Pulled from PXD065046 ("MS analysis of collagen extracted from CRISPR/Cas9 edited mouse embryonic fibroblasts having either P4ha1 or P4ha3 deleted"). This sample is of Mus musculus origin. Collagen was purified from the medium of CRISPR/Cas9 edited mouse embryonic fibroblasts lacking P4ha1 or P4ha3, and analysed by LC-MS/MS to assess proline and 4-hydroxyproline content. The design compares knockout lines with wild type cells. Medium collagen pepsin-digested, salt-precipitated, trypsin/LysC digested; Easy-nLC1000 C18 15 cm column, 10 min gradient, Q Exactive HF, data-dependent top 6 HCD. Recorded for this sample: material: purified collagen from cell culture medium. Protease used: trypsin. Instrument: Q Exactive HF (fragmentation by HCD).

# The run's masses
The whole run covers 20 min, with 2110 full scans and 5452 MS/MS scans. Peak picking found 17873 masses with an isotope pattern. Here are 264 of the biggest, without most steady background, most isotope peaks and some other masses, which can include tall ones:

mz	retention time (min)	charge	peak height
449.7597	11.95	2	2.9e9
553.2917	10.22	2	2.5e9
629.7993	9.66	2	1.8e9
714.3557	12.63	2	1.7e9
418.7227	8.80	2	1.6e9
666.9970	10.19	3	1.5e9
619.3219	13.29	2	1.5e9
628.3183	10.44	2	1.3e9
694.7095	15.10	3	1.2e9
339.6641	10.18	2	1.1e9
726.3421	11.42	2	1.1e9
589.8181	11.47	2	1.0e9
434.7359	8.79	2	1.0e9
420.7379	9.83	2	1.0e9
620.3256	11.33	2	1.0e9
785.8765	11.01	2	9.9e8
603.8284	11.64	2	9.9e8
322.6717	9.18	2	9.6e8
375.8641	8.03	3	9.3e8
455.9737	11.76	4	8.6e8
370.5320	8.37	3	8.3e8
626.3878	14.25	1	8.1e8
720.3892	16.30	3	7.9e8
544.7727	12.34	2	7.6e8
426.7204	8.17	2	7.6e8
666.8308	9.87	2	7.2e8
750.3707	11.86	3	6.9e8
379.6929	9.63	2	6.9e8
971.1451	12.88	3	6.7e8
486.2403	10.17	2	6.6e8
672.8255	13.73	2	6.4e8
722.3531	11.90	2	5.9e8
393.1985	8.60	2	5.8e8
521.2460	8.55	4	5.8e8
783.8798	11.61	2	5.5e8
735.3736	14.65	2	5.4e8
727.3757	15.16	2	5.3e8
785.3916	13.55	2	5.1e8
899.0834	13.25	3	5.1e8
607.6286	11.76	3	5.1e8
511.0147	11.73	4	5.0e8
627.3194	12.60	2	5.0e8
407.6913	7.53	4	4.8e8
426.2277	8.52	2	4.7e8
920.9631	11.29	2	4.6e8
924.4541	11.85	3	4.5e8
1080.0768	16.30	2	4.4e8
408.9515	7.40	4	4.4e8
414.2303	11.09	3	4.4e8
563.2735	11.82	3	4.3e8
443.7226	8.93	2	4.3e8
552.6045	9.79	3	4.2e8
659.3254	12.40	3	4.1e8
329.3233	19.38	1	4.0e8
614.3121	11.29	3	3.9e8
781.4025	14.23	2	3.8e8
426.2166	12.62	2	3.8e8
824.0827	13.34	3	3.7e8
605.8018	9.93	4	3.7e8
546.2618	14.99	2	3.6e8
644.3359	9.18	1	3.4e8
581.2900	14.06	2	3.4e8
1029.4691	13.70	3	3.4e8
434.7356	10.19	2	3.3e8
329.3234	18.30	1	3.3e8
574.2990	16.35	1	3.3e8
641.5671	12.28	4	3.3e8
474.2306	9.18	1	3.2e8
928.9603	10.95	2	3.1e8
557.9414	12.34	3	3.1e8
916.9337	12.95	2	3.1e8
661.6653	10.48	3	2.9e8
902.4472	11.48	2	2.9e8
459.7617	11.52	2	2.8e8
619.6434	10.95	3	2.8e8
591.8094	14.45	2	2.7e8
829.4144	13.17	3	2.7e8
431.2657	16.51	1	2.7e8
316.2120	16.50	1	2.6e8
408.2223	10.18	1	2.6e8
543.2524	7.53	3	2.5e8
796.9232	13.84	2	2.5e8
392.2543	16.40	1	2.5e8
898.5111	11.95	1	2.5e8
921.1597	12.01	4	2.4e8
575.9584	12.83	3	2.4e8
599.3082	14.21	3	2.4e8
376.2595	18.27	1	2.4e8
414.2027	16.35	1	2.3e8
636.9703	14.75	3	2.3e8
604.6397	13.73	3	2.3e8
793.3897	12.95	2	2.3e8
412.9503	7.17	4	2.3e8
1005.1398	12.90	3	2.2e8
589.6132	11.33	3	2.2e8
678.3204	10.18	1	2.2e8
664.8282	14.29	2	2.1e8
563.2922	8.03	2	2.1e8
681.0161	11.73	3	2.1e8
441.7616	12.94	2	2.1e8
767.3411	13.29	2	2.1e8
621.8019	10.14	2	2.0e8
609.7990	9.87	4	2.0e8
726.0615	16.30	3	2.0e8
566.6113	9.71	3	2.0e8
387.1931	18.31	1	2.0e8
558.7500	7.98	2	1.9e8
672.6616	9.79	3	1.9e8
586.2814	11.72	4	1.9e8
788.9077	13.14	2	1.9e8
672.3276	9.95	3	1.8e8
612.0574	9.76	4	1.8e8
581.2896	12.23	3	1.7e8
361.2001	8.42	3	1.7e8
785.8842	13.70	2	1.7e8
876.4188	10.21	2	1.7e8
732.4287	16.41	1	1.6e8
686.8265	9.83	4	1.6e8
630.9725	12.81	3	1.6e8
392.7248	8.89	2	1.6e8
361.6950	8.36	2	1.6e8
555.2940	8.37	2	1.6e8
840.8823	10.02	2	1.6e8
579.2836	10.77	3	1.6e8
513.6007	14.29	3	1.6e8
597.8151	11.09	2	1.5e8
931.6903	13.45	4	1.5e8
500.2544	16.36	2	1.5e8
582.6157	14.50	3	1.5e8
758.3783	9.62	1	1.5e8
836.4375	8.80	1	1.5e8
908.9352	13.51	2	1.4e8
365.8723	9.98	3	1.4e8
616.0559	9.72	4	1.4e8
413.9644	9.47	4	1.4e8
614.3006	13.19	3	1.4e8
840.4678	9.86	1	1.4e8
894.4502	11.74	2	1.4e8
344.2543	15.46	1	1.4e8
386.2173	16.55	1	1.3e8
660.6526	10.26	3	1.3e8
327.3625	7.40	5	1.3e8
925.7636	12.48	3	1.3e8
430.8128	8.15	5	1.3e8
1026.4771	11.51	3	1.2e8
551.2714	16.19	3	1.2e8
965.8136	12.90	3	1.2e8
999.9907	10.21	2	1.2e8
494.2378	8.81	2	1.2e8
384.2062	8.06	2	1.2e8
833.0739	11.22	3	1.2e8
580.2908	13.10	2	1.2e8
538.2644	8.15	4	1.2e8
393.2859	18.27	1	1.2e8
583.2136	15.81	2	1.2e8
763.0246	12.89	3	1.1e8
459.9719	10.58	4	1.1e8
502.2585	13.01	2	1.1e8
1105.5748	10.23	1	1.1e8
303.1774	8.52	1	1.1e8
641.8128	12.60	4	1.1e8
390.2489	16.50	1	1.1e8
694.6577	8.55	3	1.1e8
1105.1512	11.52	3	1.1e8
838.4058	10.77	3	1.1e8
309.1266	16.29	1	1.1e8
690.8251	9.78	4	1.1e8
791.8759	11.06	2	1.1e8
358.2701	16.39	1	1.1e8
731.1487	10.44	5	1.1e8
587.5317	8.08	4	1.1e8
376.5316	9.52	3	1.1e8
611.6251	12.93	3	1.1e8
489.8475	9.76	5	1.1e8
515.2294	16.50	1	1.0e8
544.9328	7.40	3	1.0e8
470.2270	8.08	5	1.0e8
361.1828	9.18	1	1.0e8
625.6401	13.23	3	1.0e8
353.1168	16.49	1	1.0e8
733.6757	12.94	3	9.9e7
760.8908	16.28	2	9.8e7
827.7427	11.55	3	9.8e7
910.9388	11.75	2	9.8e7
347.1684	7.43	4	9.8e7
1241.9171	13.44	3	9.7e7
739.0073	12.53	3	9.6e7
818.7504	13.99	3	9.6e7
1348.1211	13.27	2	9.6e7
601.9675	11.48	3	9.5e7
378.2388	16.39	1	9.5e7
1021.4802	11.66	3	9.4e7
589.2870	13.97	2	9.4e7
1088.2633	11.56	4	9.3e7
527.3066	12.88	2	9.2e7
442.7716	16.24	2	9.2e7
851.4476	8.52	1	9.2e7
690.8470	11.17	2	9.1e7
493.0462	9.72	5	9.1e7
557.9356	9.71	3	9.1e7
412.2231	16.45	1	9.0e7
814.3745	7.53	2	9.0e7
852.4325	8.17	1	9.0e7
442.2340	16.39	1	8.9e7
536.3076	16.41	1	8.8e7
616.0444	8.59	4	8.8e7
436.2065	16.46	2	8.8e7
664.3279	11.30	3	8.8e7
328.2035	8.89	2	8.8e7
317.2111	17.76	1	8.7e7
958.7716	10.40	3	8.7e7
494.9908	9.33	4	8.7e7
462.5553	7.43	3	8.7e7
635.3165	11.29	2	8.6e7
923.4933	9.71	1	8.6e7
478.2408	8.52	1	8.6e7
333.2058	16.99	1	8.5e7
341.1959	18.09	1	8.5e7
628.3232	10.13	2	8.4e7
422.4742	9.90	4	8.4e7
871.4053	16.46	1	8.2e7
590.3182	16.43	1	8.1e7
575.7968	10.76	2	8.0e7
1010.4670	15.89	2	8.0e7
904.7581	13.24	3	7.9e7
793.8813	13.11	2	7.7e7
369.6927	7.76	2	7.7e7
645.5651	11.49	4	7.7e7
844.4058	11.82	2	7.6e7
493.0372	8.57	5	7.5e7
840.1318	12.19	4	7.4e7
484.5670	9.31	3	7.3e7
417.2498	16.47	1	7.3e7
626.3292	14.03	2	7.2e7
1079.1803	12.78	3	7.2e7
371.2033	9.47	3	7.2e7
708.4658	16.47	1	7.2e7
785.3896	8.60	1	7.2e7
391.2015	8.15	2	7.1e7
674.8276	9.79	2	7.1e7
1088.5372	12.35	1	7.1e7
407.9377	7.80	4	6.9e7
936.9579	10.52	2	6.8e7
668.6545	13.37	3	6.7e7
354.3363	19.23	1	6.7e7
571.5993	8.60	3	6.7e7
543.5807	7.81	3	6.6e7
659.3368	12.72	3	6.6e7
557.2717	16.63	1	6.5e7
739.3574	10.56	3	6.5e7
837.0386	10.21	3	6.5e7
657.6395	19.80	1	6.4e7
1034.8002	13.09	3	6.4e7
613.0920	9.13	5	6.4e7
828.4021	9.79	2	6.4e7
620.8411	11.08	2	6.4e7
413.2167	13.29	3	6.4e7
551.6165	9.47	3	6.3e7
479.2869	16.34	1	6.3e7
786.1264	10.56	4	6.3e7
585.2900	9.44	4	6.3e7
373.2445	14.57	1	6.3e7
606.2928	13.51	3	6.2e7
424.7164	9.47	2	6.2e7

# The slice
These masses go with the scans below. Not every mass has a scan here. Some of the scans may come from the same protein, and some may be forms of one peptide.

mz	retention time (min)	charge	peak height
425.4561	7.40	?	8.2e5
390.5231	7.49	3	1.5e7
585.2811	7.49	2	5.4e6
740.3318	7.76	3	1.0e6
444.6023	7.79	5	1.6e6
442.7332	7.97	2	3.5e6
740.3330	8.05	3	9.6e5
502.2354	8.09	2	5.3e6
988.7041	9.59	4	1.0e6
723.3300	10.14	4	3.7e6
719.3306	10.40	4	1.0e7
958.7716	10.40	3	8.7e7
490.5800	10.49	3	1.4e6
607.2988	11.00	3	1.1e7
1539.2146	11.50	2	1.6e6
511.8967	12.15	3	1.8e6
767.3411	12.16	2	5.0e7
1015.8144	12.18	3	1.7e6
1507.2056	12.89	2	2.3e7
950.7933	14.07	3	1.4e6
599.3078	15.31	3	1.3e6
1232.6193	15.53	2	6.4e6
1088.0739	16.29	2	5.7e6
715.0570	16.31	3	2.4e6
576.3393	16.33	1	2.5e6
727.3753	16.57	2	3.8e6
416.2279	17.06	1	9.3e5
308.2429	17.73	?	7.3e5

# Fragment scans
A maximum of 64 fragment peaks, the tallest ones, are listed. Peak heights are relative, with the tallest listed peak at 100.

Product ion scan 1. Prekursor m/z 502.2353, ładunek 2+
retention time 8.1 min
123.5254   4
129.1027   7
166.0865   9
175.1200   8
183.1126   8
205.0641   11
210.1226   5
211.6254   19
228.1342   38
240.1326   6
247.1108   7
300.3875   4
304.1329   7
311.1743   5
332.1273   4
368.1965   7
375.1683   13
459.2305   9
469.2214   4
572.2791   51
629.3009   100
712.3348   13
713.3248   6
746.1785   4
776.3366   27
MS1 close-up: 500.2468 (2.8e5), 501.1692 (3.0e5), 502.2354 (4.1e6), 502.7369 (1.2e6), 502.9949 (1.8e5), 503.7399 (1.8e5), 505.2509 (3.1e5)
Ion assignments: 175.1200 y1, 459.2305 y4, 572.2791 y5, 629.3009 y6, 776.3366 y7, 228.1342 b3, 375.1683 b4, 712.3348 y7-CH4SO, 210.1226 b3-H2O, 311.1743 b4-CH4SO, 368.1965 b5-CH4SO, 205.0641 int. M[+15.9949]G, 247.1108 int. VM[+15.9949], 304.1329 int. GVM[+15.9949]
Best match: AGVM[+15.9949]GP[+15.9949]P[+15.9949]GNR (75%)
Source protein: Collagen alpha-2(I) chain (Col1a2, Q01149), if the peptide is right

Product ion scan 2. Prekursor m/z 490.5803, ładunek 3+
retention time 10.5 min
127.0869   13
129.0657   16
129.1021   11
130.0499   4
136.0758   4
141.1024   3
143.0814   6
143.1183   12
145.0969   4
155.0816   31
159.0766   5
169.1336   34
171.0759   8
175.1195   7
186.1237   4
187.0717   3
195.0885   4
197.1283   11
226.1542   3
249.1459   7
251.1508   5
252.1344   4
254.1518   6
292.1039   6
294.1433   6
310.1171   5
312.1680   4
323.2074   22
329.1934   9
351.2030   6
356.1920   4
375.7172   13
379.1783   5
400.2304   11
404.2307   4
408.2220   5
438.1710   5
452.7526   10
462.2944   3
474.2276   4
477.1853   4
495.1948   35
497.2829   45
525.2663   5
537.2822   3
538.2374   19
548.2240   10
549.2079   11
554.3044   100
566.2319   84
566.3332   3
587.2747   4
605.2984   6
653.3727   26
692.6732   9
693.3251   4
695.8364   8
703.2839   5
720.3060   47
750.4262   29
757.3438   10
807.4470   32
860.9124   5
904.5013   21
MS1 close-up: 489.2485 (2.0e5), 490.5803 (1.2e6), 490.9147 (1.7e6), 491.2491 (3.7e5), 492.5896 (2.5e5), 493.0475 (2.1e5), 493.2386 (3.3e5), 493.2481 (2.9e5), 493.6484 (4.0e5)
Ion assignments: 175.1195 y1, 329.1934 y3, 400.2304 y4, 497.2829 y5, 249.1459 y5^2, 554.3044 y6, 653.3727 y7, 750.4262 y8, 375.7172 y8^2, 807.4470 y9, 404.2307 y9^2, 904.5013 y10, 452.7526 y10^2, 195.0885 b2, 310.1171 b3, 438.1710 b4, 495.1948 b5, 566.2319 b6, 720.3060 b8, 312.1680 y3-NH3, 537.2822 y6-NH3, 292.1039 b3-H2O, 477.1853 b5-H2O, 548.2240 b6-H2O, 549.2079 b6-NH3, 703.2839 b8-NH3, 538.2374 a6, 127.0869 int. PG-CO, 129.0657 int. GA, 155.0816 int. PG, 169.1336 int. PV-CO, 197.1283 int. PV, 252.1344 int. PGP, 254.1518 int. GPV, 351.2030 int. PGPV, 408.2220 int. PGPVG
Best match: HGDQGAPGPVGPAGPR (99%)
Source protein: Collagen alpha-2(I) chain (Col1a2, Q01149)

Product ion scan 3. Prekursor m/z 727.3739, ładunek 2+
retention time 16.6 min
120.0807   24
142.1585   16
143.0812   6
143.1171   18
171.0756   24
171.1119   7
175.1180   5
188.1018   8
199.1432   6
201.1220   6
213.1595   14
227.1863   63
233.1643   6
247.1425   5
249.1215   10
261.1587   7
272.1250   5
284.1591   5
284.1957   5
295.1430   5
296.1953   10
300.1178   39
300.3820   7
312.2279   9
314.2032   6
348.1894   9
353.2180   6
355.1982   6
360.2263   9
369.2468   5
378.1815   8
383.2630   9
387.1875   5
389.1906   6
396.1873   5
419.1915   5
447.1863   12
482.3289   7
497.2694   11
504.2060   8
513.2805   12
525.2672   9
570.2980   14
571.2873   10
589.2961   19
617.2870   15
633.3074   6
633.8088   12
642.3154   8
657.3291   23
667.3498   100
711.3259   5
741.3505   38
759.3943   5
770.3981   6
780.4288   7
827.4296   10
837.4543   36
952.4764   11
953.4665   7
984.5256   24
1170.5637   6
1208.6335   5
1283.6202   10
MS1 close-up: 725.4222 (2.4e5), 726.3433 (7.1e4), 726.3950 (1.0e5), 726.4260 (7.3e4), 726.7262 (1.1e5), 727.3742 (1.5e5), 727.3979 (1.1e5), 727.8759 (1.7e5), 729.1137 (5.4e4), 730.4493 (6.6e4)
Ion assignments: 175.1180 y1, 513.2805 y5, 570.2980 y6, 667.3498 y7, 780.4288 y8, 837.4543 y9, 984.5256 y10, 1170.5637 y12, 1283.6202 y13, 642.3154 y13^2, 171.1119 b2, 284.1591 b3, 617.2870 b6, 633.3074 y13-H2O^2, 633.8088 y13-NH3^2, 143.1171 a2, 589.2961 a6, 300.1178 int. P[+15.9949]GE, 447.1863 int. P[+15.9949]GEF, 504.2060 int. P[+15.9949]GEFG, 120.0807 immonium F
Best match: GLP[+15.9949]GEFGLPGPAGP[+15.9949]R (35%) or GLP[+15.9949]GEFGLPGP[+15.9949]AGPR (30%) or GLP[+15.9949]GEFGLP[+15.9949]GPAGPR (10%)
Source protein: Collagen alpha-2(I) chain (Col1a2, Q01149), if the peptide is right

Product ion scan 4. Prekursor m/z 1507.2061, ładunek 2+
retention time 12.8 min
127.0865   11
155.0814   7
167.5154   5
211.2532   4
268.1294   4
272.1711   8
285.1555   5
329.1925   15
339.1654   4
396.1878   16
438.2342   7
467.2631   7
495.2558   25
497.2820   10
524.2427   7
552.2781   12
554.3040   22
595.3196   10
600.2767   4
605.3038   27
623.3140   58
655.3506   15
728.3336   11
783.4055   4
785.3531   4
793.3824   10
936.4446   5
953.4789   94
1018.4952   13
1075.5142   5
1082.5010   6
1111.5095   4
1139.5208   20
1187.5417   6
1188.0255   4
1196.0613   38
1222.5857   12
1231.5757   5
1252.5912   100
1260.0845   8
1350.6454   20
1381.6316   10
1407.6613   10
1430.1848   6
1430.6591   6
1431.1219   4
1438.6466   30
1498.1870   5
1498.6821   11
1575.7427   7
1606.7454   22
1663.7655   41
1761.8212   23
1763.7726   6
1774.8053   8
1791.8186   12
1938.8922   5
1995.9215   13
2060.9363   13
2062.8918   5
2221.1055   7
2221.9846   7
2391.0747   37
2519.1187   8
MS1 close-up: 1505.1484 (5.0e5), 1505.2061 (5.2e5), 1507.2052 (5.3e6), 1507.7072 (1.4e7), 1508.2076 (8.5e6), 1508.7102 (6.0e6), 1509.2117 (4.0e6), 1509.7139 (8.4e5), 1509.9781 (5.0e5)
Ion assignments: 272.1711 y2, 329.1925 y3, 497.2820 y5, 554.3040 y6, 655.3506 y7, 783.4055 y8, 953.4789 y10, 1252.5912 y13, 1381.6316 y14, 1438.6466 y15, 1606.7454 y17, 1663.7655 y18, 1791.8186 y19, 1938.8922 y20, 1995.9215 y21, 2391.0747 y25, 1196.0613 y25^2, 1231.5757 y26^2, 1260.0845 y27^2, 155.0814 b2, 268.1294 b3, 396.1878 b5, 495.2558 b6, 552.2781 b7, 623.3140 b8, 793.3824 b10, 1018.4952 b12, 1075.5142 b13, 1222.5857 b14, 1350.6454 b15, 1407.6613 b16, 1575.7427 b18, 1761.8212 b20, 2060.9363 b23, 936.4446 y10-NH3, 1774.8053 y19-NH3, 1187.5417 y25-NH3^2, 605.3038 b8-H2O, 127.0865 a2, 467.2631 a6, 595.3196 a8, 1498.1870 p-H2O^2, 1498.6821 p-NH3^2, 285.1555 int. GAVG, 339.1654 int. PP[+15.9949]GA, 438.2342 int. PP[+15.9949]GAV, 600.2767 int. P[+15.9949]GPQGF, 1188.0255 y25-NH3^2 iso1
Best match: GPP[+15.9949]GAVGAP[+15.9949]GPQGFQGPAGEP[+15.9949]GEP[+15.9949]GQTGPAGPR (70%)
Source protein: Collagen alpha-2(I) chain (Col1a2, Q01149), if the peptide is right

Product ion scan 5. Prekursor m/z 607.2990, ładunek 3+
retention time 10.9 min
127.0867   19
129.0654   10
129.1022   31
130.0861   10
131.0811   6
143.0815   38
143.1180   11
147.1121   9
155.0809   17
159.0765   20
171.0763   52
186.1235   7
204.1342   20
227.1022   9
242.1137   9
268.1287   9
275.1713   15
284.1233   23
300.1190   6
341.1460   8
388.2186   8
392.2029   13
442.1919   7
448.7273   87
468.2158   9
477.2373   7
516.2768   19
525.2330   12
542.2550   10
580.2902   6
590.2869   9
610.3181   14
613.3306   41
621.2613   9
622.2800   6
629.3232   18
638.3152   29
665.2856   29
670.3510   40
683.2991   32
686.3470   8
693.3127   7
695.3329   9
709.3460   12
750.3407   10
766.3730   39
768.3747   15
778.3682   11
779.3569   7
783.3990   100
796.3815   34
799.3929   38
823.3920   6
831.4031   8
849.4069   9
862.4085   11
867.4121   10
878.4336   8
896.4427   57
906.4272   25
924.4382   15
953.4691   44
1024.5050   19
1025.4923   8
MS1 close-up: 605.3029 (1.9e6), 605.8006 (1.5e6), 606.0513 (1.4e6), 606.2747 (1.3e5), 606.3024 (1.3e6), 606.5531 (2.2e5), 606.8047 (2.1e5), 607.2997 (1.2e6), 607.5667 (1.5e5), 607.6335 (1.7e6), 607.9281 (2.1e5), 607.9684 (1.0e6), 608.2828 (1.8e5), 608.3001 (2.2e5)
Ion assignments: 147.1121 y1, 204.1342 y2, 275.1713 y3, 516.2768 y6, 613.3306 y7, 670.3510 y8, 783.3990 y9, 392.2029 y9^2, 896.4427 y10, 448.7273 y10^2, 953.4691 y11, 477.2373 y11^2, 1024.5050 y12, 831.4031 y19^2, 159.0765 b2, 442.1919 b5, 683.2991 b8, 796.3815 b9, 867.4121 b10, 924.4382 b11, 129.1022 y1-H2O, 130.0861 y1-NH3, 186.1235 y2-H2O, 766.3730 y9-NH3, 665.2856 b8-H2O, 778.3682 b9-H2O, 849.4069 b10-H2O, 906.4272 b11-H2O, 131.0811 a2, 127.0867 int. GP-CO, 129.0654 int. AG, 143.0815 int. AA, 155.0809 int. GP, 171.0763 int. GP[+15.9949], 227.1022 int. P[+15.9949]P[+15.9949], 242.1137 int. GPS, 268.1287 int. P[+15.9949]GP, 284.1233 int. GP[+15.9949]P[+15.9949], 341.1460 int. GP[+15.9949]P[+15.9949]G, 468.2158 int. P[+15.9949]P[+15.9949]GPS, 525.2330 int. P[+15.9949]P[+15.9949]GPSG, 1025.4923 y12 iso1
Best match: TGP[+15.9949]P[+15.9949]GPSGIAGP[+15.9949]P[+15.9949]GPP[+15.9949]GAAGK (55%) or TGPP[+15.9949]GP[+15.9949]SGIAGP[+15.9949]P[+15.9949]GPP[+15.9949]GAAGK (10%)
Source protein: Collagen alpha-2(I) chain (Col1a2, Q01149), if the peptide is right

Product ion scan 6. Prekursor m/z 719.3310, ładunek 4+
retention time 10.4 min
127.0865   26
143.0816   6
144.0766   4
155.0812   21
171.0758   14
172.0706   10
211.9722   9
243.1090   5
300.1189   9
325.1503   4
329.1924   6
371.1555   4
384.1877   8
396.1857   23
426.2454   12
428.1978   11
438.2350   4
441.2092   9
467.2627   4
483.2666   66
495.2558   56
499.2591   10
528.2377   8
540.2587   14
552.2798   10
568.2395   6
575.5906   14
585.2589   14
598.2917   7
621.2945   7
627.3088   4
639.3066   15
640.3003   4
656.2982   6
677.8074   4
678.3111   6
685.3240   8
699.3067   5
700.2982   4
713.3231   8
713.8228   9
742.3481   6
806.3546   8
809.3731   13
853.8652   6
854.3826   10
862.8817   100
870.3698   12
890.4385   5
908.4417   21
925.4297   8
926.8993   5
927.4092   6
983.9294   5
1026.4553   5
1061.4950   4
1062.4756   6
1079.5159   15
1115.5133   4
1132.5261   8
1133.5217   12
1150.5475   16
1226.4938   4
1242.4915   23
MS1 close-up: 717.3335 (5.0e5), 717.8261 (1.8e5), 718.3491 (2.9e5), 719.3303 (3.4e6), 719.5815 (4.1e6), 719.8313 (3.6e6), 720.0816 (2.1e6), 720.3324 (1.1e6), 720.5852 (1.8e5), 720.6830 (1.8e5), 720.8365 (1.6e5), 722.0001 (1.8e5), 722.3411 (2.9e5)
Ion assignments: 329.1924 y3, 426.2454 y4, 483.2666 y5, 598.2917 y6, 685.3240 y7, 742.3481 y8, 428.1978 y9^2, 1026.4553 y11, 677.8074 y14^2, 713.3231 y15^2, 806.3546 y17^2, 862.8817 y18^2, 575.5906 y18^3, 926.8993 y20^2, 983.9294 y21^2, 656.2982 y21^3, 155.0812 b2, 325.1503 b4, 396.1857 b5, 495.2558 b6, 552.2798 b7, 639.3066 b8, 809.3731 b10, 908.4417 b11, 1079.5159 b13, 1150.5475 b14, 640.3003 y13-H2O^2, 853.8652 y18-H2O^2, 621.2945 b8-H2O, 890.4385 b11-H2O, 1061.4950 b13-H2O, 1062.4756 b13-NH3, 1132.5261 b14-H2O, 1133.5217 b14-NH3, 127.0865 a2, 467.2627 a6, 143.0816 int. P[+15.9949]G-CO, 144.0766 int. NG-CO, 171.0758 int. P[+15.9949]G, 172.0706 int. NG, 243.1090 int. NGA, 300.1189 int. P[+15.9949]GE, 371.1555 int. AP[+15.9949]GE, 384.1877 int. P[+15.9949]GVN, 438.2350 int. PP[+15.9949]GAV, 441.2092 int. P[+15.9949]GVNG, 678.3111 y14^2 iso1, 713.8228 y15^2 iso1, 927.4092 y20^2 iso1
Best match: GPP[+15.9949]GAVGSP[+15.9949]GVNGAP[+15.9949]GEAGRDGNP[+15.9949]GSDGPPGR (65%)
Source protein: Collagen alpha-2(I) chain (Col1a2, Q01149), if the peptide is right

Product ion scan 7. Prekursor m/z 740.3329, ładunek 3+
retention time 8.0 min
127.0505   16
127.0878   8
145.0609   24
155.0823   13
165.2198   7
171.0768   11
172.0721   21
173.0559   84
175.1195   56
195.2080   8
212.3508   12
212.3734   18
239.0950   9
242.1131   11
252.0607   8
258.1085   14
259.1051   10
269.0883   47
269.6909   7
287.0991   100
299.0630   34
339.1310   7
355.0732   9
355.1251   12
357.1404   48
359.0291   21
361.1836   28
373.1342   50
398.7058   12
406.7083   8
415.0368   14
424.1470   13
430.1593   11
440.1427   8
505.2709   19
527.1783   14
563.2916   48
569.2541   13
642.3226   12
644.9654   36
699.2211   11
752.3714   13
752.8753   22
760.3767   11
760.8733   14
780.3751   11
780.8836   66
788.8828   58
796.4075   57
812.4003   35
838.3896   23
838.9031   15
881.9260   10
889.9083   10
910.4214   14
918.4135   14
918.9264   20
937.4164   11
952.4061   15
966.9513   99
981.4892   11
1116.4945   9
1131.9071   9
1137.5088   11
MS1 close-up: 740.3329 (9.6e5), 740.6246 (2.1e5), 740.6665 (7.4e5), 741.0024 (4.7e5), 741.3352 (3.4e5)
Ion assignments: no ion series assigned
Best match: no reliable match

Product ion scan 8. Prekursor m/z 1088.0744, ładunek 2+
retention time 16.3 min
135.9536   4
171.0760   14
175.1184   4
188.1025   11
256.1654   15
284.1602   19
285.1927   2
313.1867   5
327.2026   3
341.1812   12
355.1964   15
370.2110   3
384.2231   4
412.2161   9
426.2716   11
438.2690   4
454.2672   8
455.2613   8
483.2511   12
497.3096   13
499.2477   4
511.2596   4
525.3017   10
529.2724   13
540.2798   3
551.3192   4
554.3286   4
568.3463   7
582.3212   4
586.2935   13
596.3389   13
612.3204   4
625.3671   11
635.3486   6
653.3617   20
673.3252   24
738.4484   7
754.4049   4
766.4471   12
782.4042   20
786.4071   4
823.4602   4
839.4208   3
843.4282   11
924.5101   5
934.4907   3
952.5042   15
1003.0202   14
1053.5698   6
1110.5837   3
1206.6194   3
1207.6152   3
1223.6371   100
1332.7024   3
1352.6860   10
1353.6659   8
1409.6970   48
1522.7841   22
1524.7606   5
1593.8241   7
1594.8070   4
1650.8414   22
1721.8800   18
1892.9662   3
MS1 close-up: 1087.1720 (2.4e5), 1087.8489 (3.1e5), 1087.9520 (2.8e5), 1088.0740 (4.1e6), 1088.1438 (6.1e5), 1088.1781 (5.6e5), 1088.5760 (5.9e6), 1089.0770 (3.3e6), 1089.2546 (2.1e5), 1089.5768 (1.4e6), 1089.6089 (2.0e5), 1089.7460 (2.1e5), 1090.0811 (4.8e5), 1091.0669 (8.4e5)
Ion assignments: 175.1184 y1, 529.2724 y5, 586.2935 y6, 673.3252 y7, 786.4071 y8, 843.4282 y9, 1053.5698 y11, 1110.5837 y12, 1223.6371 y13, 612.3204 y13^2, 1352.6860 y14, 1409.6970 y15, 1522.7841 y16, 1593.8241 y17, 1650.8414 y18, 1721.8800 y19, 1003.0202 y22^2, 284.1602 b3, 341.1812 b4, 454.2672 b5, 525.3017 b6, 582.3212 b7, 653.3617 b8, 766.4471 b9, 823.4602 b10, 952.5042 b11, 1332.7024 b15, 1206.6194 y13-NH3, 635.3486 b8-H2O, 934.4907 b11-H2O, 256.1654 a3, 313.1867 a4, 426.2716 a5, 497.3096 a6, 554.3286 a7, 625.3671 a8, 738.4484 a9, 924.5101 a11, 171.0760 int. P[+15.9949]G, 355.1964 int. P[+15.9949]GIA, 412.2161 int. P[+15.9949]GIAG, 483.2511 int. P[+15.9949]GIAGA, 551.3192 int. P[+15.9949]GPLGI, 1207.6152 y13-NH3 iso1, 1594.8070 y17 iso1
Best match: GLP[+15.9949]GIAGALGEP[+15.9949]GPLGISGP[+15.9949]P[+15.9949]GAR (75%)
Source protein: Collagen alpha-2(I) chain (Col1a2, Q01149), if the peptide is right

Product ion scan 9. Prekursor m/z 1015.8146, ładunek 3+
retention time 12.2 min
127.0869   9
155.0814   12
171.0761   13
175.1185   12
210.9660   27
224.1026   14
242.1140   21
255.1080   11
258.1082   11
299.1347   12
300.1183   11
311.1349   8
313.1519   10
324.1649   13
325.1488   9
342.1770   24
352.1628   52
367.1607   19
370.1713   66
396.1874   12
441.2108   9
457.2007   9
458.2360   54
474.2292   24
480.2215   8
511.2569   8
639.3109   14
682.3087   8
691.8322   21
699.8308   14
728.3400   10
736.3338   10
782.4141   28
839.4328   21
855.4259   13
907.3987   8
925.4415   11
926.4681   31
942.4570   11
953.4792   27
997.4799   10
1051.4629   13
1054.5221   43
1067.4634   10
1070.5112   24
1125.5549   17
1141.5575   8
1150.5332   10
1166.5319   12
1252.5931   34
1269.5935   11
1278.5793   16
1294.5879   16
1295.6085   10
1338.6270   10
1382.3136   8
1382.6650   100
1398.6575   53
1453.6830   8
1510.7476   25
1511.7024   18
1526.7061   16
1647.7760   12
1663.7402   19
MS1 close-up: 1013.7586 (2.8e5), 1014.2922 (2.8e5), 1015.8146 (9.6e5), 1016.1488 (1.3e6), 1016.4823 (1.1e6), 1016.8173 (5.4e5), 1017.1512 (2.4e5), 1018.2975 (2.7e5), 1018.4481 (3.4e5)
Ion assignments: 175.1185 y1, 458.2360 y4, 782.4141 y8, 839.4328 y9, 926.4681 y10, 997.4799 y11, 1054.5221 y12, 1125.5549 y13, 1269.5935 y15, 1382.6650 y16, 691.8322 y16^2, 1453.6830 y17, 1510.7476 y18, 1338.6270 y31^2, 155.0814 b2, 242.1140 b3, 299.1347 b4, 370.1713 b5, 1051.4629 b12, 1663.7402 b20, 1294.5879 b32^2, 441.2108 y4-NH3, 1252.5931 y15-NH3, 224.1026 b3-H2O, 352.1628 b5-H2O, 127.0869 a2, 342.1770 a5, 171.0761 int. P[+15.9949]G, 258.1082 int. GEA, 313.1519 int. PSGA, 457.2007 int. P[+15.9949]GSAGA
Best match: GPSGAP[+15.9949]GPDGNKGEAGAVGAP[+15.9949]GSAGASGPGGLPGER (35%)
Source protein: Collagen alpha-2(I) chain (Col1a2, Q01149), if the peptide is right

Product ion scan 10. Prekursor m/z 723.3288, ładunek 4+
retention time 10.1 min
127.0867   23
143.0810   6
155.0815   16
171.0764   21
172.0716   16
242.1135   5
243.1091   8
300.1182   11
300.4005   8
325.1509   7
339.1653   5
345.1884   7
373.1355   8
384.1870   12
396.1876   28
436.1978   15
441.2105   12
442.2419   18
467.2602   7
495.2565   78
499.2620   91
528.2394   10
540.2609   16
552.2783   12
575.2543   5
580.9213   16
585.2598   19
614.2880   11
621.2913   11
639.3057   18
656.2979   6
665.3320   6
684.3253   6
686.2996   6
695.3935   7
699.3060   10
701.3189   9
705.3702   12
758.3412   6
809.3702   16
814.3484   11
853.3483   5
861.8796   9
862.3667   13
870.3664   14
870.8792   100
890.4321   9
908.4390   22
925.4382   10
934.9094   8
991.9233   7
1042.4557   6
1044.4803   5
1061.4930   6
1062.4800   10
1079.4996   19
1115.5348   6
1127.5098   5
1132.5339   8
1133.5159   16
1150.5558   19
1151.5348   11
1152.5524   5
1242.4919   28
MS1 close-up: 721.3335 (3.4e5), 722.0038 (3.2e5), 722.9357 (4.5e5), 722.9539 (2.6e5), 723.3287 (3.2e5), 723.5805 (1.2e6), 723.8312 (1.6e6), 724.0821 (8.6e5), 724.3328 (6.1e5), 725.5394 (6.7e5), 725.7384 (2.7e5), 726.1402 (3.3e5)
Ion assignments: 345.1884 y3, 442.2419 y4, 499.2620 y5, 614.2880 y6, 701.3189 y7, 758.3412 y8, 436.1978 y9^2, 1042.4557 y11, 814.3484 y17^2, 870.8792 y18^2, 580.9213 y18^3, 934.9094 y20^2, 991.9233 y21^2, 155.0815 b2, 325.1509 b4, 396.1876 b5, 495.2565 b6, 552.2783 b7, 639.3057 b8, 809.3702 b10, 908.4390 b11, 1079.4996 b13, 1150.5558 b14, 861.8796 y18-H2O^2, 862.3667 y18-NH3^2, 621.2913 b8-H2O, 890.4321 b11-H2O, 1061.4930 b13-H2O, 1062.4800 b13-NH3, 1132.5339 b14-H2O, 1133.5159 b14-NH3, 127.0867 a2, 467.2602 a6, 143.0810 int. P[+15.9949]G-CO, 171.0764 int. P[+15.9949]G, 172.0716 int. NG, 242.1135 int. P[+15.9949]GA, 243.1091 int. NGA, 300.1182 int. P[+15.9949]GE, 339.1653 int. PP[+15.9949]GA, 373.1355 int. P[+15.9949]GSD, 384.1870 int. P[+15.9949]GVN, 441.2105 int. P[+15.9949]GVNG
Best match: GPP[+15.9949]GAVGSP[+15.9949]GVNGAP[+15.9949]GEAGRDGNP[+15.9949]GSDGPP[+15.9949]GR (70%)
Source protein: Collagen alpha-2(I) chain (Col1a2, Q01149), if the peptide is right

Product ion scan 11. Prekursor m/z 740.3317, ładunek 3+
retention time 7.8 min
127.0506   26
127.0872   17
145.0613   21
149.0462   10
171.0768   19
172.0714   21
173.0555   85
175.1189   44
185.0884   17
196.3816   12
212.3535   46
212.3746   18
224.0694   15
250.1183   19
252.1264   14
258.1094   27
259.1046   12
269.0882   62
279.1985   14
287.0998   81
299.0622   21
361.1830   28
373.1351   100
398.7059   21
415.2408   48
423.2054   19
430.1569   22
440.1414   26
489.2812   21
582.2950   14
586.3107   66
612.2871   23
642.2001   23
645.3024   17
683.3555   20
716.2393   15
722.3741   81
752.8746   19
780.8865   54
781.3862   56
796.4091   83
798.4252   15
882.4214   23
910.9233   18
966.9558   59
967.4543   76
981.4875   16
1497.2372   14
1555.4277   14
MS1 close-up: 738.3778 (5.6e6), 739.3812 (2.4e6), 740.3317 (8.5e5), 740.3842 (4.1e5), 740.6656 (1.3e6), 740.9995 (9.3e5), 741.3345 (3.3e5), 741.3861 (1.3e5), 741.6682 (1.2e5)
Ion assignments: 175.1189 y1, 361.1830 y3, 489.2812 y4, 683.3555 y6, 796.4091 y7, 398.7059 y7^2, 981.4875 y9, 780.8865 y15^2, 966.9558 y19^2, 173.0555 b2, 287.0998 b3, 716.2393 b8, 269.0882 b3-H2O, 440.1414 b5-NH3, 642.2001 b7-NH3, 145.0613 a2, 259.1046 a3, 171.0768 int. P[+15.9949]G, 172.0714 int. GN, 258.1094 int. P[+15.9949]GS, 373.1351 int. P[+15.9949]GSD, 430.1569 int. P[+15.9949]GSDG, 781.3862 y15^2 iso1, 967.4543 y19^2 iso1
Best match: DGNP[+15.9949]GSDGPPGRDGQP[+15.9949]GHKGER (35%)
Source protein: Collagen alpha-2(I) chain (Col1a2, Q01149), if the peptide is right

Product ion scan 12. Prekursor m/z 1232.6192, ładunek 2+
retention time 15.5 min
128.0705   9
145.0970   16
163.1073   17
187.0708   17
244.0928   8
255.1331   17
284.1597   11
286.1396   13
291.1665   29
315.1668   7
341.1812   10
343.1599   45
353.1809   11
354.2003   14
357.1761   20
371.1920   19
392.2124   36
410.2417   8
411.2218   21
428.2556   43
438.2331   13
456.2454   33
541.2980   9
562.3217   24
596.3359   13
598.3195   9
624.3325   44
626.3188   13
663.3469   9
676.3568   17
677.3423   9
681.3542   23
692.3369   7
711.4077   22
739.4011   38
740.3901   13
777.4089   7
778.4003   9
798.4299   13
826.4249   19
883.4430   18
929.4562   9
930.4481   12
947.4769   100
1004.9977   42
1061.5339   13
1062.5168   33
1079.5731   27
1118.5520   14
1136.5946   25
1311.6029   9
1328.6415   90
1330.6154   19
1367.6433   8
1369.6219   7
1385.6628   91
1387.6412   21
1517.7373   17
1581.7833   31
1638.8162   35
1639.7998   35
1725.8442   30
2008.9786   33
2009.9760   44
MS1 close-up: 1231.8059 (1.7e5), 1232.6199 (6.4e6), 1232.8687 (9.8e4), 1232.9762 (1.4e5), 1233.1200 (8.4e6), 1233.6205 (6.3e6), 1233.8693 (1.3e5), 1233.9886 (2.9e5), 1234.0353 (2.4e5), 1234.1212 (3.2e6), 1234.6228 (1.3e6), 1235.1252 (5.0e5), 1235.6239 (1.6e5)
Ion assignments: no ion series assigned
Best match: no confident match

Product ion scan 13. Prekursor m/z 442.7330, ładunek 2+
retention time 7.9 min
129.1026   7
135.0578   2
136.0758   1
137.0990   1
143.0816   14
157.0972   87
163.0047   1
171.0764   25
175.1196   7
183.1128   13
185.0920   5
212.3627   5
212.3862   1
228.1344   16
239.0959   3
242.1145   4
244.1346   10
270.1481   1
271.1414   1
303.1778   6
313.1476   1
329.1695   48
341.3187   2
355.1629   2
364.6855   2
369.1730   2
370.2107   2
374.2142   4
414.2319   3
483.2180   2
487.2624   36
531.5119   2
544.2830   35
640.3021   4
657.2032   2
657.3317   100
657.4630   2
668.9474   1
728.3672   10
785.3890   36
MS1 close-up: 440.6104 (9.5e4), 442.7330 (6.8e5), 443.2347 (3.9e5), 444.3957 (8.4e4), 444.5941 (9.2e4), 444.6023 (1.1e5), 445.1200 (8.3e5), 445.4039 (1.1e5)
Ion assignments: 175.1196 y1, 303.1778 y3, 374.2142 y4, 487.2624 y5, 244.1346 y5^2, 544.2830 y6, 657.3317 y7, 329.1695 y7^2, 728.3672 y8, 364.6855 y8^2, 785.3890 y9, 157.0972 b2, 228.1344 b3, 640.3021 y7-NH3, 129.1026 a2, 143.0816 int. P[+15.9949]G-CO, 171.0764 int. P[+15.9949]G, 185.0920 int. AP[+15.9949], 242.1145 int. GAP[+15.9949], 313.1476 int. P[+15.9949]AGA, 355.1629 int. AP[+15.9949]GP[+15.9949], 483.2180 int. P[+15.9949]GP[+15.9949]AGA
Best match: VGAP[+15.9949]GP[+15.9949]AGAR (90%)
Source protein: Collagen alpha-2(I) chain (Col1a2, Q01149)

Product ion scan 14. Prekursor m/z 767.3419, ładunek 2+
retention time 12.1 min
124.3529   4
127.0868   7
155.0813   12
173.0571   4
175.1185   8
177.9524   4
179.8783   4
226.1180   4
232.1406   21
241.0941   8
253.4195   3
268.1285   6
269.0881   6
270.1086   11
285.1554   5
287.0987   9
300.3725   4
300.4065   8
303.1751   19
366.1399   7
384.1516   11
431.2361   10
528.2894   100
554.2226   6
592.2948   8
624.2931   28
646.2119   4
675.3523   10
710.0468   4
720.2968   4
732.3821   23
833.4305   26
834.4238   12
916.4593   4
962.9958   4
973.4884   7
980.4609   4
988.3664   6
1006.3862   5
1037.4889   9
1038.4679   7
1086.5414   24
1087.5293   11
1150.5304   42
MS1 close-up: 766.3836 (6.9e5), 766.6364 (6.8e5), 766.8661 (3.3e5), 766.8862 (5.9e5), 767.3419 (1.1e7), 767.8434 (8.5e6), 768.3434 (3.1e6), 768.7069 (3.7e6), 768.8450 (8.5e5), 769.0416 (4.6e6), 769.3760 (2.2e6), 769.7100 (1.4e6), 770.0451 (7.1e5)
Ion assignments: 175.1185 y1, 232.1406 y2, 303.1751 y3, 431.2361 y5, 528.2894 y6, 675.3523 y7, 732.3821 y8, 833.4305 y9, 980.4609 y10, 1037.4889 y11, 1150.5304 y12, 624.2931 y13^2, 173.0571 b2, 287.0987 b4, 384.1516 b5, 554.2226 b7, 1006.3862 b11, 916.4593 y10-CH4SO, 973.4884 y11-CH4SO, 1086.5414 y12-CH4SO, 592.2948 y13-CH4SO^2, 269.0881 b4-H2O, 366.1399 b5-H2O, 988.3664 b11-H2O, 127.0868 int. GP-CO, 155.0813 int. GP, 226.1180 int. PGA, 268.1285 int. GPP[+15.9949], 834.4238 y9 iso1, 1087.5293 y12-CH4SO iso1
Best match: GDGGPP[+15.9949]GM[+15.9949]TGFPGAAGR (90%)
Source protein: Collagen alpha-2(I) chain (Col1a2, Q01149)

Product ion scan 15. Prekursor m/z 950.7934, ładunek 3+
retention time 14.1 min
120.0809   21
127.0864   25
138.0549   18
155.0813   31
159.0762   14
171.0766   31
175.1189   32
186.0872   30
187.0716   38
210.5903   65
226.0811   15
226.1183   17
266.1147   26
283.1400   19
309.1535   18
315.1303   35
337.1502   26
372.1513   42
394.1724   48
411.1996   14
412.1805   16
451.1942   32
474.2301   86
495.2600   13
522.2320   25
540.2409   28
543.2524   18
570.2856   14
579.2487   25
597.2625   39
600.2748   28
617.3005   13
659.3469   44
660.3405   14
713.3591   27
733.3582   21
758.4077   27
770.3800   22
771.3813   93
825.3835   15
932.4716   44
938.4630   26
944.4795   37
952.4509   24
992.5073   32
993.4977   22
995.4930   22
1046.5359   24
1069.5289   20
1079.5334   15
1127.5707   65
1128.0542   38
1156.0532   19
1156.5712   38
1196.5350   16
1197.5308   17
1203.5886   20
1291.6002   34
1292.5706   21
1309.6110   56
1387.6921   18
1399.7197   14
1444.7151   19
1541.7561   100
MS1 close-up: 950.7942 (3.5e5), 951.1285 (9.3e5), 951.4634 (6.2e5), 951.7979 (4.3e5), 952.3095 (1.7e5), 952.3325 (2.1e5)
Ion assignments: 175.1189 y1, 474.2301 y4, 659.3469 y6, 944.4795 y9, 1203.5886 y12, 1387.6921 y14, 1444.7151 y15, 1541.7561 y16, 771.3813 y16^2, 187.0716 b2, 315.1303 b3, 372.1513 b4, 540.2409 b6, 597.2625 b7, 1196.5350 b13, 1309.6110 b14, 451.1942 b5-H2O, 522.2320 b6-H2O, 579.2487 b7-H2O, 1291.6002 b14-H2O, 159.0762 a2, 127.0864 int. GP-CO, 155.0813 int. GP, 171.0766 int. P[+15.9949]G, 186.0872 int. QG, 226.1183 int. GPA, 283.1400 int. QGP, 412.1805 int. EQGP, 543.2524 int. PP[+15.9949]GFQ, 600.2748 int. PP[+15.9949]GFQG, 120.0809 immonium F, 660.3405 y6 iso1, 1197.5308 b13 iso1
Best match: GEQGPAGPP[+15.9949]GFQGLPGPSGTTGEVGKP[+15.9949]GER (70%)
Source protein: Collagen alpha-2(I) chain (Col1a2, Q01149), if the peptide is right

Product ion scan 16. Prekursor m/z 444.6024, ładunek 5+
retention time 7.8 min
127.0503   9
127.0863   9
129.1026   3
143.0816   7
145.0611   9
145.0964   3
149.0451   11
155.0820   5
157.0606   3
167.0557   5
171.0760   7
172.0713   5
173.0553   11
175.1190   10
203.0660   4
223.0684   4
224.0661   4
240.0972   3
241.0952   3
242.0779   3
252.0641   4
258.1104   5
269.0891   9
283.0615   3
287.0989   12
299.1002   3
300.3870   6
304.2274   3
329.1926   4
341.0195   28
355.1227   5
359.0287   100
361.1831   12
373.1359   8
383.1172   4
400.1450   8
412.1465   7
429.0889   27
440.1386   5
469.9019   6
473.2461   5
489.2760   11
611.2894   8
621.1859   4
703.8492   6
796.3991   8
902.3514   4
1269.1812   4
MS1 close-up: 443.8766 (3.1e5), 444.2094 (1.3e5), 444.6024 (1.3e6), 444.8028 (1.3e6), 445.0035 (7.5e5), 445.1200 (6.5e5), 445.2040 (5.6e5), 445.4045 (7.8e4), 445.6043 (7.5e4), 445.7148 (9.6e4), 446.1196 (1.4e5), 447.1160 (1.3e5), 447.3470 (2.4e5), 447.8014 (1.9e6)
Ion assignments: 175.1190 y1, 361.1831 y3, 489.2760 y4, 796.3991 y7, 703.8492 y13^2, 173.0553 b2, 287.0989 b3, 400.1450 b4, 269.0891 b3-H2O, 383.1172 b4-NH3, 440.1386 b5-NH3, 145.0611 a2, 240.0972 int. P[+15.9949]GS-H2O, 258.1104 int. P[+15.9949]GS, 373.1359 int. P[+15.9949]GSD, 611.2894 int. PGRDGQ
Best match: DGNP[+15.9949]GSDGPPGRDGQP[+15.9949]GHKGER (35%)
Source protein: Collagen alpha-2(I) chain (Col1a2, Q01149), if the peptide is right

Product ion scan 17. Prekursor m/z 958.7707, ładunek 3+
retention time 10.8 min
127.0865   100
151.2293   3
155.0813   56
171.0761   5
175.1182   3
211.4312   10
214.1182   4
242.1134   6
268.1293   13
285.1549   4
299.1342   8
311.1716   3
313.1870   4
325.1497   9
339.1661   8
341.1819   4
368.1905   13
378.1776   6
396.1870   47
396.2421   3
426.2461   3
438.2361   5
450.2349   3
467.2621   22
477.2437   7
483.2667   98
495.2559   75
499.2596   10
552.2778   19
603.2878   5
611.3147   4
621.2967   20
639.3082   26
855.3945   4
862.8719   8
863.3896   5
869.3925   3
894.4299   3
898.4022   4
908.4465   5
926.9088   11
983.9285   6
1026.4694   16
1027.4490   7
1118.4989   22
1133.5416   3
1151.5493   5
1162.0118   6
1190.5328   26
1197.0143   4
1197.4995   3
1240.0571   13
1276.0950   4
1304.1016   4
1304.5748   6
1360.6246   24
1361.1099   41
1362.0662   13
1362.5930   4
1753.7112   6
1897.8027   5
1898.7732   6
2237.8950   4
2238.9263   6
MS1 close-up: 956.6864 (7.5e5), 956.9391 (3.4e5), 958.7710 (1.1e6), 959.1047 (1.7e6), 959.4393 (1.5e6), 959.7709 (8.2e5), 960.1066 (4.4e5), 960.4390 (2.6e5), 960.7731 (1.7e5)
Ion assignments: 175.1182 y1, 426.2461 y4, 483.2667 y5, 855.3945 y9, 1026.4694 y11, 862.8719 y18^2, 898.4022 y19^2, 926.9088 y20^2, 983.9285 y21^2, 1118.4989 y24^2, 1162.0118 y25^2, 1190.5328 y26^2, 1240.0571 y27^2, 1304.1016 y29^2, 1360.6246 y30^2, 155.0813 b2, 268.1293 b3, 325.1497 b4, 396.1870 b5, 495.2559 b6, 552.2778 b7, 639.3082 b8, 908.4465 b11, 378.1776 b5-H2O, 477.2437 b6-H2O, 621.2967 b8-H2O, 127.0865 a2, 368.1905 a5, 467.2621 a6, 611.3147 a8, 171.0761 int. P[+15.9949]G, 214.1182 int. VN, 242.1134 int. P[+15.9949]GA, 285.1549 int. GAVG, 299.1342 int. GAP[+15.9949]G, 339.1661 int. PP[+15.9949]GA, 341.1819 int. P[+15.9949]GAV, 438.2361 int. PP[+15.9949]GAV, 1361.1099 y30^2 iso1
Best match: GPP[+15.9949]GAVGSP[+15.9949]GVNGAP[+15.9949]GEAGRDGNP[+15.9949]GSDGPPGR (70%)
Source protein: Collagen alpha-2(I) chain (Col1a2, Q01149), if the peptide is right

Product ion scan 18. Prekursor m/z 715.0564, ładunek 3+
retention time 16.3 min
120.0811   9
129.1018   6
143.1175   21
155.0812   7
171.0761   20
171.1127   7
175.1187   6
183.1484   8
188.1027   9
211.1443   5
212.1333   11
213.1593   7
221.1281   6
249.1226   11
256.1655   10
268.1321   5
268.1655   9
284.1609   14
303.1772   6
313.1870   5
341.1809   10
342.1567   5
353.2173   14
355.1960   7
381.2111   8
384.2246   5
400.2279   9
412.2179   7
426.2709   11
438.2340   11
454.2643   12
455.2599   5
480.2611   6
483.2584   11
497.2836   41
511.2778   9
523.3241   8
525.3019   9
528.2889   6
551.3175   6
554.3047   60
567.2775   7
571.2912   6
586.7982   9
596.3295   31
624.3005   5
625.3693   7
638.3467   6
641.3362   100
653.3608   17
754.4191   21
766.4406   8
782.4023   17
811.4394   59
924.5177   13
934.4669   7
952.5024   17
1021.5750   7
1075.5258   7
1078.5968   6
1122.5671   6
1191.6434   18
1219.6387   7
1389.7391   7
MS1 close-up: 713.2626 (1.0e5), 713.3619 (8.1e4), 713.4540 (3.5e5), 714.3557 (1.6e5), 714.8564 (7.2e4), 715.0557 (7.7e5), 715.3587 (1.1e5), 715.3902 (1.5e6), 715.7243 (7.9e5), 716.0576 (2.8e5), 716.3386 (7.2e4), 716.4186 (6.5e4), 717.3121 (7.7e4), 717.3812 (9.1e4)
Ion assignments: 175.1187 y1, 303.1772 y3, 400.2279 y4, 497.2836 y5, 554.3047 y6, 641.3362 y7, 754.4191 y8, 811.4394 y9, 924.5177 y10, 1021.5750 y11, 1078.5968 y12, 1191.6434 y13, 596.3295 y13^2, 171.1127 b2, 284.1609 b3, 341.1809 b4, 454.2643 b5, 525.3019 b6, 653.3608 b8, 766.4406 b9, 952.5024 b11, 1122.5671 b13, 1219.6387 b14, 1389.7391 b16, 480.2611 y5-NH3, 624.3005 y7-NH3, 143.1175 a2, 256.1655 a3, 313.1870 a4, 426.2709 a5, 625.3693 a8, 155.0812 int. GP, 171.0761 int. P[+15.9949]G, 183.1484 int. PL-CO, 211.1443 int. PL, 268.1321 int. P[+15.9949]GP, 268.1655 int. GPL, 355.1960 int. P[+15.9949]GIA, 381.2111 int. P[+15.9949]GPL, 412.2179 int. P[+15.9949]GIAG, 438.2340 int. P[+15.9949]GPLG, 483.2584 int. P[+15.9949]GIAGA, 551.3175 int. P[+15.9949]GPLGI, 455.2599 b5 iso1
Best match: GLP[+15.9949]GIAGALGEP[+15.9949]GPLGISGPPGAR (70%)
Source protein: Collagen alpha-2(I) chain (Col1a2, Q01149), if the peptide is right

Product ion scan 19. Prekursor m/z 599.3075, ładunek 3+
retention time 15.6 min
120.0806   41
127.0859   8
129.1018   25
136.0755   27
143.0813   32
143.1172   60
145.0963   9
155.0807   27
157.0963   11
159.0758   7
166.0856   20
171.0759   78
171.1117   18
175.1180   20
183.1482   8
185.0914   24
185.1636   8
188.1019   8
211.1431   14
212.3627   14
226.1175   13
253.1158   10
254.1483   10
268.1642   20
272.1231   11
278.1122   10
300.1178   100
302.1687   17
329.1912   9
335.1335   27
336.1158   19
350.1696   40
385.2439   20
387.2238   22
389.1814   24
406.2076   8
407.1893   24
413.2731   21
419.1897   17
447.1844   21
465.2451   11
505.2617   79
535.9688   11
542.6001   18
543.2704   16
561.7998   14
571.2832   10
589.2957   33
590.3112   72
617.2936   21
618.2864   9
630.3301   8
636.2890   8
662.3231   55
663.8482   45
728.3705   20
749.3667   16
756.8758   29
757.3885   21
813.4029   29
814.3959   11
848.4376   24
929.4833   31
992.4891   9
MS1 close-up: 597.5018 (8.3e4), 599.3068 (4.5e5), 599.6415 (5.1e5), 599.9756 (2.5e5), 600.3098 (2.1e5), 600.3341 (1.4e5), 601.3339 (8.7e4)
Ion assignments: 175.1180 y1, 505.2617 y10^2, 561.7998 y11^2, 590.3112 y12^2, 663.8482 y13^2, 728.3705 y14^2, 756.8758 y15^2, 813.4029 y16^2, 542.6001 y16^3, 171.1117 b2, 617.2936 b6, 992.4891 y10-NH3, 143.1172 a2, 589.2957 a6, 226.1175 int. GPA, 300.1178 int. P[+15.9949]GE, 447.1844 int. P[+15.9949]GEF, 120.0806 immonium F, 618.2864 b6 iso1, 757.3885 y15^2 iso1
Best match: GLP[+15.9949]GEFGLP[+15.9949]GPAGPRGER (60%) or GLP[+15.9949]GEFGLPGPAGP[+15.9949]RGER (10%)
Source protein: Collagen alpha-2(I) chain (Col1a2, Q01149), if the peptide is right

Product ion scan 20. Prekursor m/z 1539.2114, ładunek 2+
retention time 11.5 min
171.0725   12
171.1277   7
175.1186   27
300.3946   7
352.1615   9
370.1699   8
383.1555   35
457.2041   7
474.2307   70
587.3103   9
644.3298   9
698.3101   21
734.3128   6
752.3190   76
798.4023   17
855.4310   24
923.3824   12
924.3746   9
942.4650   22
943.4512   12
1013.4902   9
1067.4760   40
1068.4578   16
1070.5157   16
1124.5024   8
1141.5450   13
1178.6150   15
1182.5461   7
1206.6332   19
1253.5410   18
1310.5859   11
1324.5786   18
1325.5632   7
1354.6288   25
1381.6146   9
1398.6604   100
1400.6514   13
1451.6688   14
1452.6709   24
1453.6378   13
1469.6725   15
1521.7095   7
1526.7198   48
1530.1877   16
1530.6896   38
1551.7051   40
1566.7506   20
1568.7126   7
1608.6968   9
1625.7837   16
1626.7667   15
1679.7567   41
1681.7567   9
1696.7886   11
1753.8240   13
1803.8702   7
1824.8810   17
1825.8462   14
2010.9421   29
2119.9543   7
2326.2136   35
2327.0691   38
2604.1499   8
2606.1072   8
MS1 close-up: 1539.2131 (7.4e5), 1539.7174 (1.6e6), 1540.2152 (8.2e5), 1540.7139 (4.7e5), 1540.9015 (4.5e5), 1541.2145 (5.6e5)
Ion assignments: 175.1186 y1, 474.2307 y4, 587.3103 y5, 644.3298 y6, 798.4023 y8, 855.4310 y9, 942.4650 y10, 1013.4902 y11, 1070.5157 y12, 1141.5450 y13, 1398.6604 y16, 1469.6725 y17, 1526.7198 y18, 1625.7837 y19, 1696.7886 y20, 1753.8240 y21, 1824.8810 y22, 2010.9421 y24, 1354.6288 y31^2, 370.1699 b5, 1067.4760 b12, 1124.5024 b13, 1253.5410 b14, 1324.5786 b15, 1381.6146 b16, 1551.7051 b18, 1608.6968 b19, 1679.7567 b20, 1068.4578 b26^2, 2604.1499 b32, 457.2041 y4-NH3, 1451.6688 y17-H2O, 1453.6378 y34-NH3^2, 352.1615 b5-H2O, 1530.1877 p-H2O^2, 1530.6896 p-NH3^2, 171.0725 int. P[+15.9949]G, 1325.5632 b15 iso1, 1452.6709 y17-H2O iso1, 1626.7667 y19 iso1
Best match: GPSGAP[+15.9949]GP[+15.9949]DGNKGEAGAVGAP[+15.9949]GSAGASGPGGLP[+15.9949]GER (40%)
Source protein: Collagen alpha-2(I) chain (Col1a2, Q01149), if the peptide is right

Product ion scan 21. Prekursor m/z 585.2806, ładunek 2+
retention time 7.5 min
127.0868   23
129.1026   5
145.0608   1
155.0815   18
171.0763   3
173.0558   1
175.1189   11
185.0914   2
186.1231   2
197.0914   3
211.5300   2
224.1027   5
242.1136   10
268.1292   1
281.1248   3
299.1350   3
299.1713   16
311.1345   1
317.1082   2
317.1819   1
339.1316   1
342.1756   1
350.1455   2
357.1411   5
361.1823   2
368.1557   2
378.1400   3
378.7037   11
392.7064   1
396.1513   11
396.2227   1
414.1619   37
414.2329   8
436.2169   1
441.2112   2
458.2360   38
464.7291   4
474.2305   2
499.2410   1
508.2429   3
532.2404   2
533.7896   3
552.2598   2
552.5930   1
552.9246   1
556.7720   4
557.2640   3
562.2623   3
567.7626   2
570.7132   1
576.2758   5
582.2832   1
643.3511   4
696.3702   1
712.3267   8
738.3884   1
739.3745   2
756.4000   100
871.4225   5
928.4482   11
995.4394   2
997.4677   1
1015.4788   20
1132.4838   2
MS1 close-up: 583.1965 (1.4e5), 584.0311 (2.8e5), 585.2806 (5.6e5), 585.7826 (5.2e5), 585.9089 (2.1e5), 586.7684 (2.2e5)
Ion assignments: 175.1189 y1, 361.1823 y3, 458.2360 y4, 643.3511 y6, 756.4000 y7, 378.7037 y7^2, 871.4225 y8, 436.2169 y8^2, 928.4482 y9, 464.7291 y9^2, 1015.4788 y10, 508.2429 y10^2, 556.7720 y11^2, 155.0815 b2, 242.1136 b3, 299.1350 b4, 414.1619 b5, 712.3267 b8, 995.4394 b11, 441.2112 y4-NH3, 738.3884 y7-H2O, 739.3745 y7-NH3, 997.4677 y10-H2O, 499.2410 y10-H2O^2, 224.1027 b3-H2O, 281.1248 b4-H2O, 396.1513 b5-H2O, 127.0868 a2, 576.2758 p-H2O^2, 145.0608 int. SG, 171.0763 int. P[+15.9949]G, 173.0558 int. GD, 185.0914 int. PS, 186.1231 int. GK, 299.1713 int. P[+15.9949]GK, 357.1411 int. PSGD, 396.2227 int. P[+15.9949]GKP, 582.2832 int. P[+15.9949]GKPGE, 557.2640 y11^2 iso1
Best match: GPSGDP[+15.9949]GKPGER (90%)
Source protein: Collagen alpha-2(I) chain (Col1a2, Q01149)

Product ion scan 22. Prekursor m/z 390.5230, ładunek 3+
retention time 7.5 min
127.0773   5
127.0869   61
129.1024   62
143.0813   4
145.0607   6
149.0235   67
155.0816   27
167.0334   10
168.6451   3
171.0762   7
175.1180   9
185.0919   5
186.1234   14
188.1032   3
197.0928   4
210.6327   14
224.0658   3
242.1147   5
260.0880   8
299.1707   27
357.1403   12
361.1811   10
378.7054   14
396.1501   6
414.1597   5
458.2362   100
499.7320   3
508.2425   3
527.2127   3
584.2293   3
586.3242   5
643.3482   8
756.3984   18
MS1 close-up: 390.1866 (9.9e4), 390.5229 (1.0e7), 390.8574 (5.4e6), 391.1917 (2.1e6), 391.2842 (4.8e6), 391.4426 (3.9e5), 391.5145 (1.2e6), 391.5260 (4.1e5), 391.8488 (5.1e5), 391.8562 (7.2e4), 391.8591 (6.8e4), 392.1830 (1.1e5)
Same neutral mass as scan 21, in a different charge state and at about the same time. Shared peaks include that scan's b5, y1, y3, y4, y6, y7, y7^2 and y10^2.
Ion assignments: 175.1180 y1, 361.1811 y3, 458.2362 y4, 586.3242 y5, 643.3482 y6, 756.3984 y7, 378.7054 y7^2, 508.2425 y10^2, 155.0816 b2, 242.1147 b3, 414.1597 b5, 527.2127 b6, 584.2293 b7, 499.7320 y10-NH3^2, 396.1501 b5-H2O, 127.0869 a2, 143.0813 int. P[+15.9949]G-CO, 145.0607 int. SG, 171.0762 int. P[+15.9949]G, 185.0919 int. PS, 186.1234 int. GK, 260.0880 int. SGD, 299.1707 int. P[+15.9949]GK, 357.1403 int. PSGD
Best match: GPSGDP[+15.9949]GKPGER (90%)
Source protein: Collagen alpha-2(I) chain (Col1a2, Q01149)

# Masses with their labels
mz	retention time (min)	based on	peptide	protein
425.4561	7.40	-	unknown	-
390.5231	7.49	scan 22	GPSGDP[+15.9949]GKPGER	Col1a2
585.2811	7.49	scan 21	GPSGDP[+15.9949]GKPGER	Col1a2
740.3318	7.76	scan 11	DGNP[+15.9949]GSDGPPGRDGQP[+15.9949]GHKGER (only a guess)	Col1a2, if the peptide is right
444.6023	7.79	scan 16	DGNP[+15.9949]GSDGPPGRDGQP[+15.9949]GHKGER (only a guess)	Col1a2, if the peptide is right
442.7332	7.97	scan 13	VGAP[+15.9949]GP[+15.9949]AGAR	Col1a2
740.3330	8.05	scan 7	unknown	-
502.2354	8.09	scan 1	AGVM[+15.9949]GP[+15.9949]P[+15.9949]GNR (uncertain)	Col1a2, if the peptide is right
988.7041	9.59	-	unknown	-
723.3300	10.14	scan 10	GPP[+15.9949]GAVGSP[+15.9949]GVNGAP[+15.9949]GEAGRDGNP[+15.9949]GSDGPP[+15.9949]GR (uncertain)	Col1a2, if the peptide is right
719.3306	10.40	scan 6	GPP[+15.9949]GAVGSP[+15.9949]GVNGAP[+15.9949]GEAGRDGNP[+15.9949]GSDGPPGR (uncertain)	Col1a2, if the peptide is right
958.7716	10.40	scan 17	GPP[+15.9949]GAVGSP[+15.9949]GVNGAP[+15.9949]GEAGRDGNP[+15.9949]GSDGPPGR (uncertain)	Col1a2, if the peptide is right
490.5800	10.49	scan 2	HGDQGAPGPVGPAGPR	Col1a2
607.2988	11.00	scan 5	TGP[+15.9949]P[+15.9949]GPSGIAGP[+15.9949]P[+15.9949]GPP[+15.9949]GAAGK (uncertain)	Col1a2, if the peptide is right
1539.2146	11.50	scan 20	GPSGAP[+15.9949]GP[+15.9949]DGNKGEAGAVGAP[+15.9949]GSAGASGPGGLP[+15.9949]GER (only a guess)	Col1a2, if the peptide is right
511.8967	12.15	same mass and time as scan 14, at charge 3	GDGGPP[+15.9949]GM[+15.9949]TGFPGAAGR	Col1a2
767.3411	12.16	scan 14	GDGGPP[+15.9949]GM[+15.9949]TGFPGAAGR	Col1a2
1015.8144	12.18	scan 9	GPSGAP[+15.9949]GPDGNKGEAGAVGAP[+15.9949]GSAGASGPGGLPGER (only a guess)	Col1a2, if the peptide is right
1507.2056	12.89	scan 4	GPP[+15.9949]GAVGAP[+15.9949]GPQGFQGPAGEP[+15.9949]GEP[+15.9949]GQTGPAGPR (uncertain)	Col1a2, if the peptide is right
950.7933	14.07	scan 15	GEQGPAGPP[+15.9949]GFQGLPGPSGTTGEVGKP[+15.9949]GER (uncertain)	Col1a2, if the peptide is right
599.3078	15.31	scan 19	GLP[+15.9949]GEFGLP[+15.9949]GPAGPRGER (uncertain)	Col1a2, if the peptide is right
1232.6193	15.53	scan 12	unknown	-
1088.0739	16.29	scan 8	GLP[+15.9949]GIAGALGEP[+15.9949]GPLGISGP[+15.9949]P[+15.9949]GAR (uncertain)	Col1a2, if the peptide is right
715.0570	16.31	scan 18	GLP[+15.9949]GIAGALGEP[+15.9949]GPLGISGPPGAR (uncertain)	Col1a2, if the peptide is right
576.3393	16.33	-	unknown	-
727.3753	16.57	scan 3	GLP[+15.9949]GEFGLPGPAGP[+15.9949]R (only a guess)	Col1a2, if the peptide is right
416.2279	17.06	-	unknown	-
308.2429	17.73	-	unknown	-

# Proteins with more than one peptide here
- Scans 2, 13, 14, 21 and 22: 4 peptides of Collagen alpha-2(I) chain (Col1a2, Q01149). These scans cover residues 231-240, 505-516, 784-800 and 1044-1059 of its 1372 residues. Scans 1, 3, 4, 5, 6, 8, 9, 10, 11, 15, 16, 17, 18, 19 and 20 may belong here too.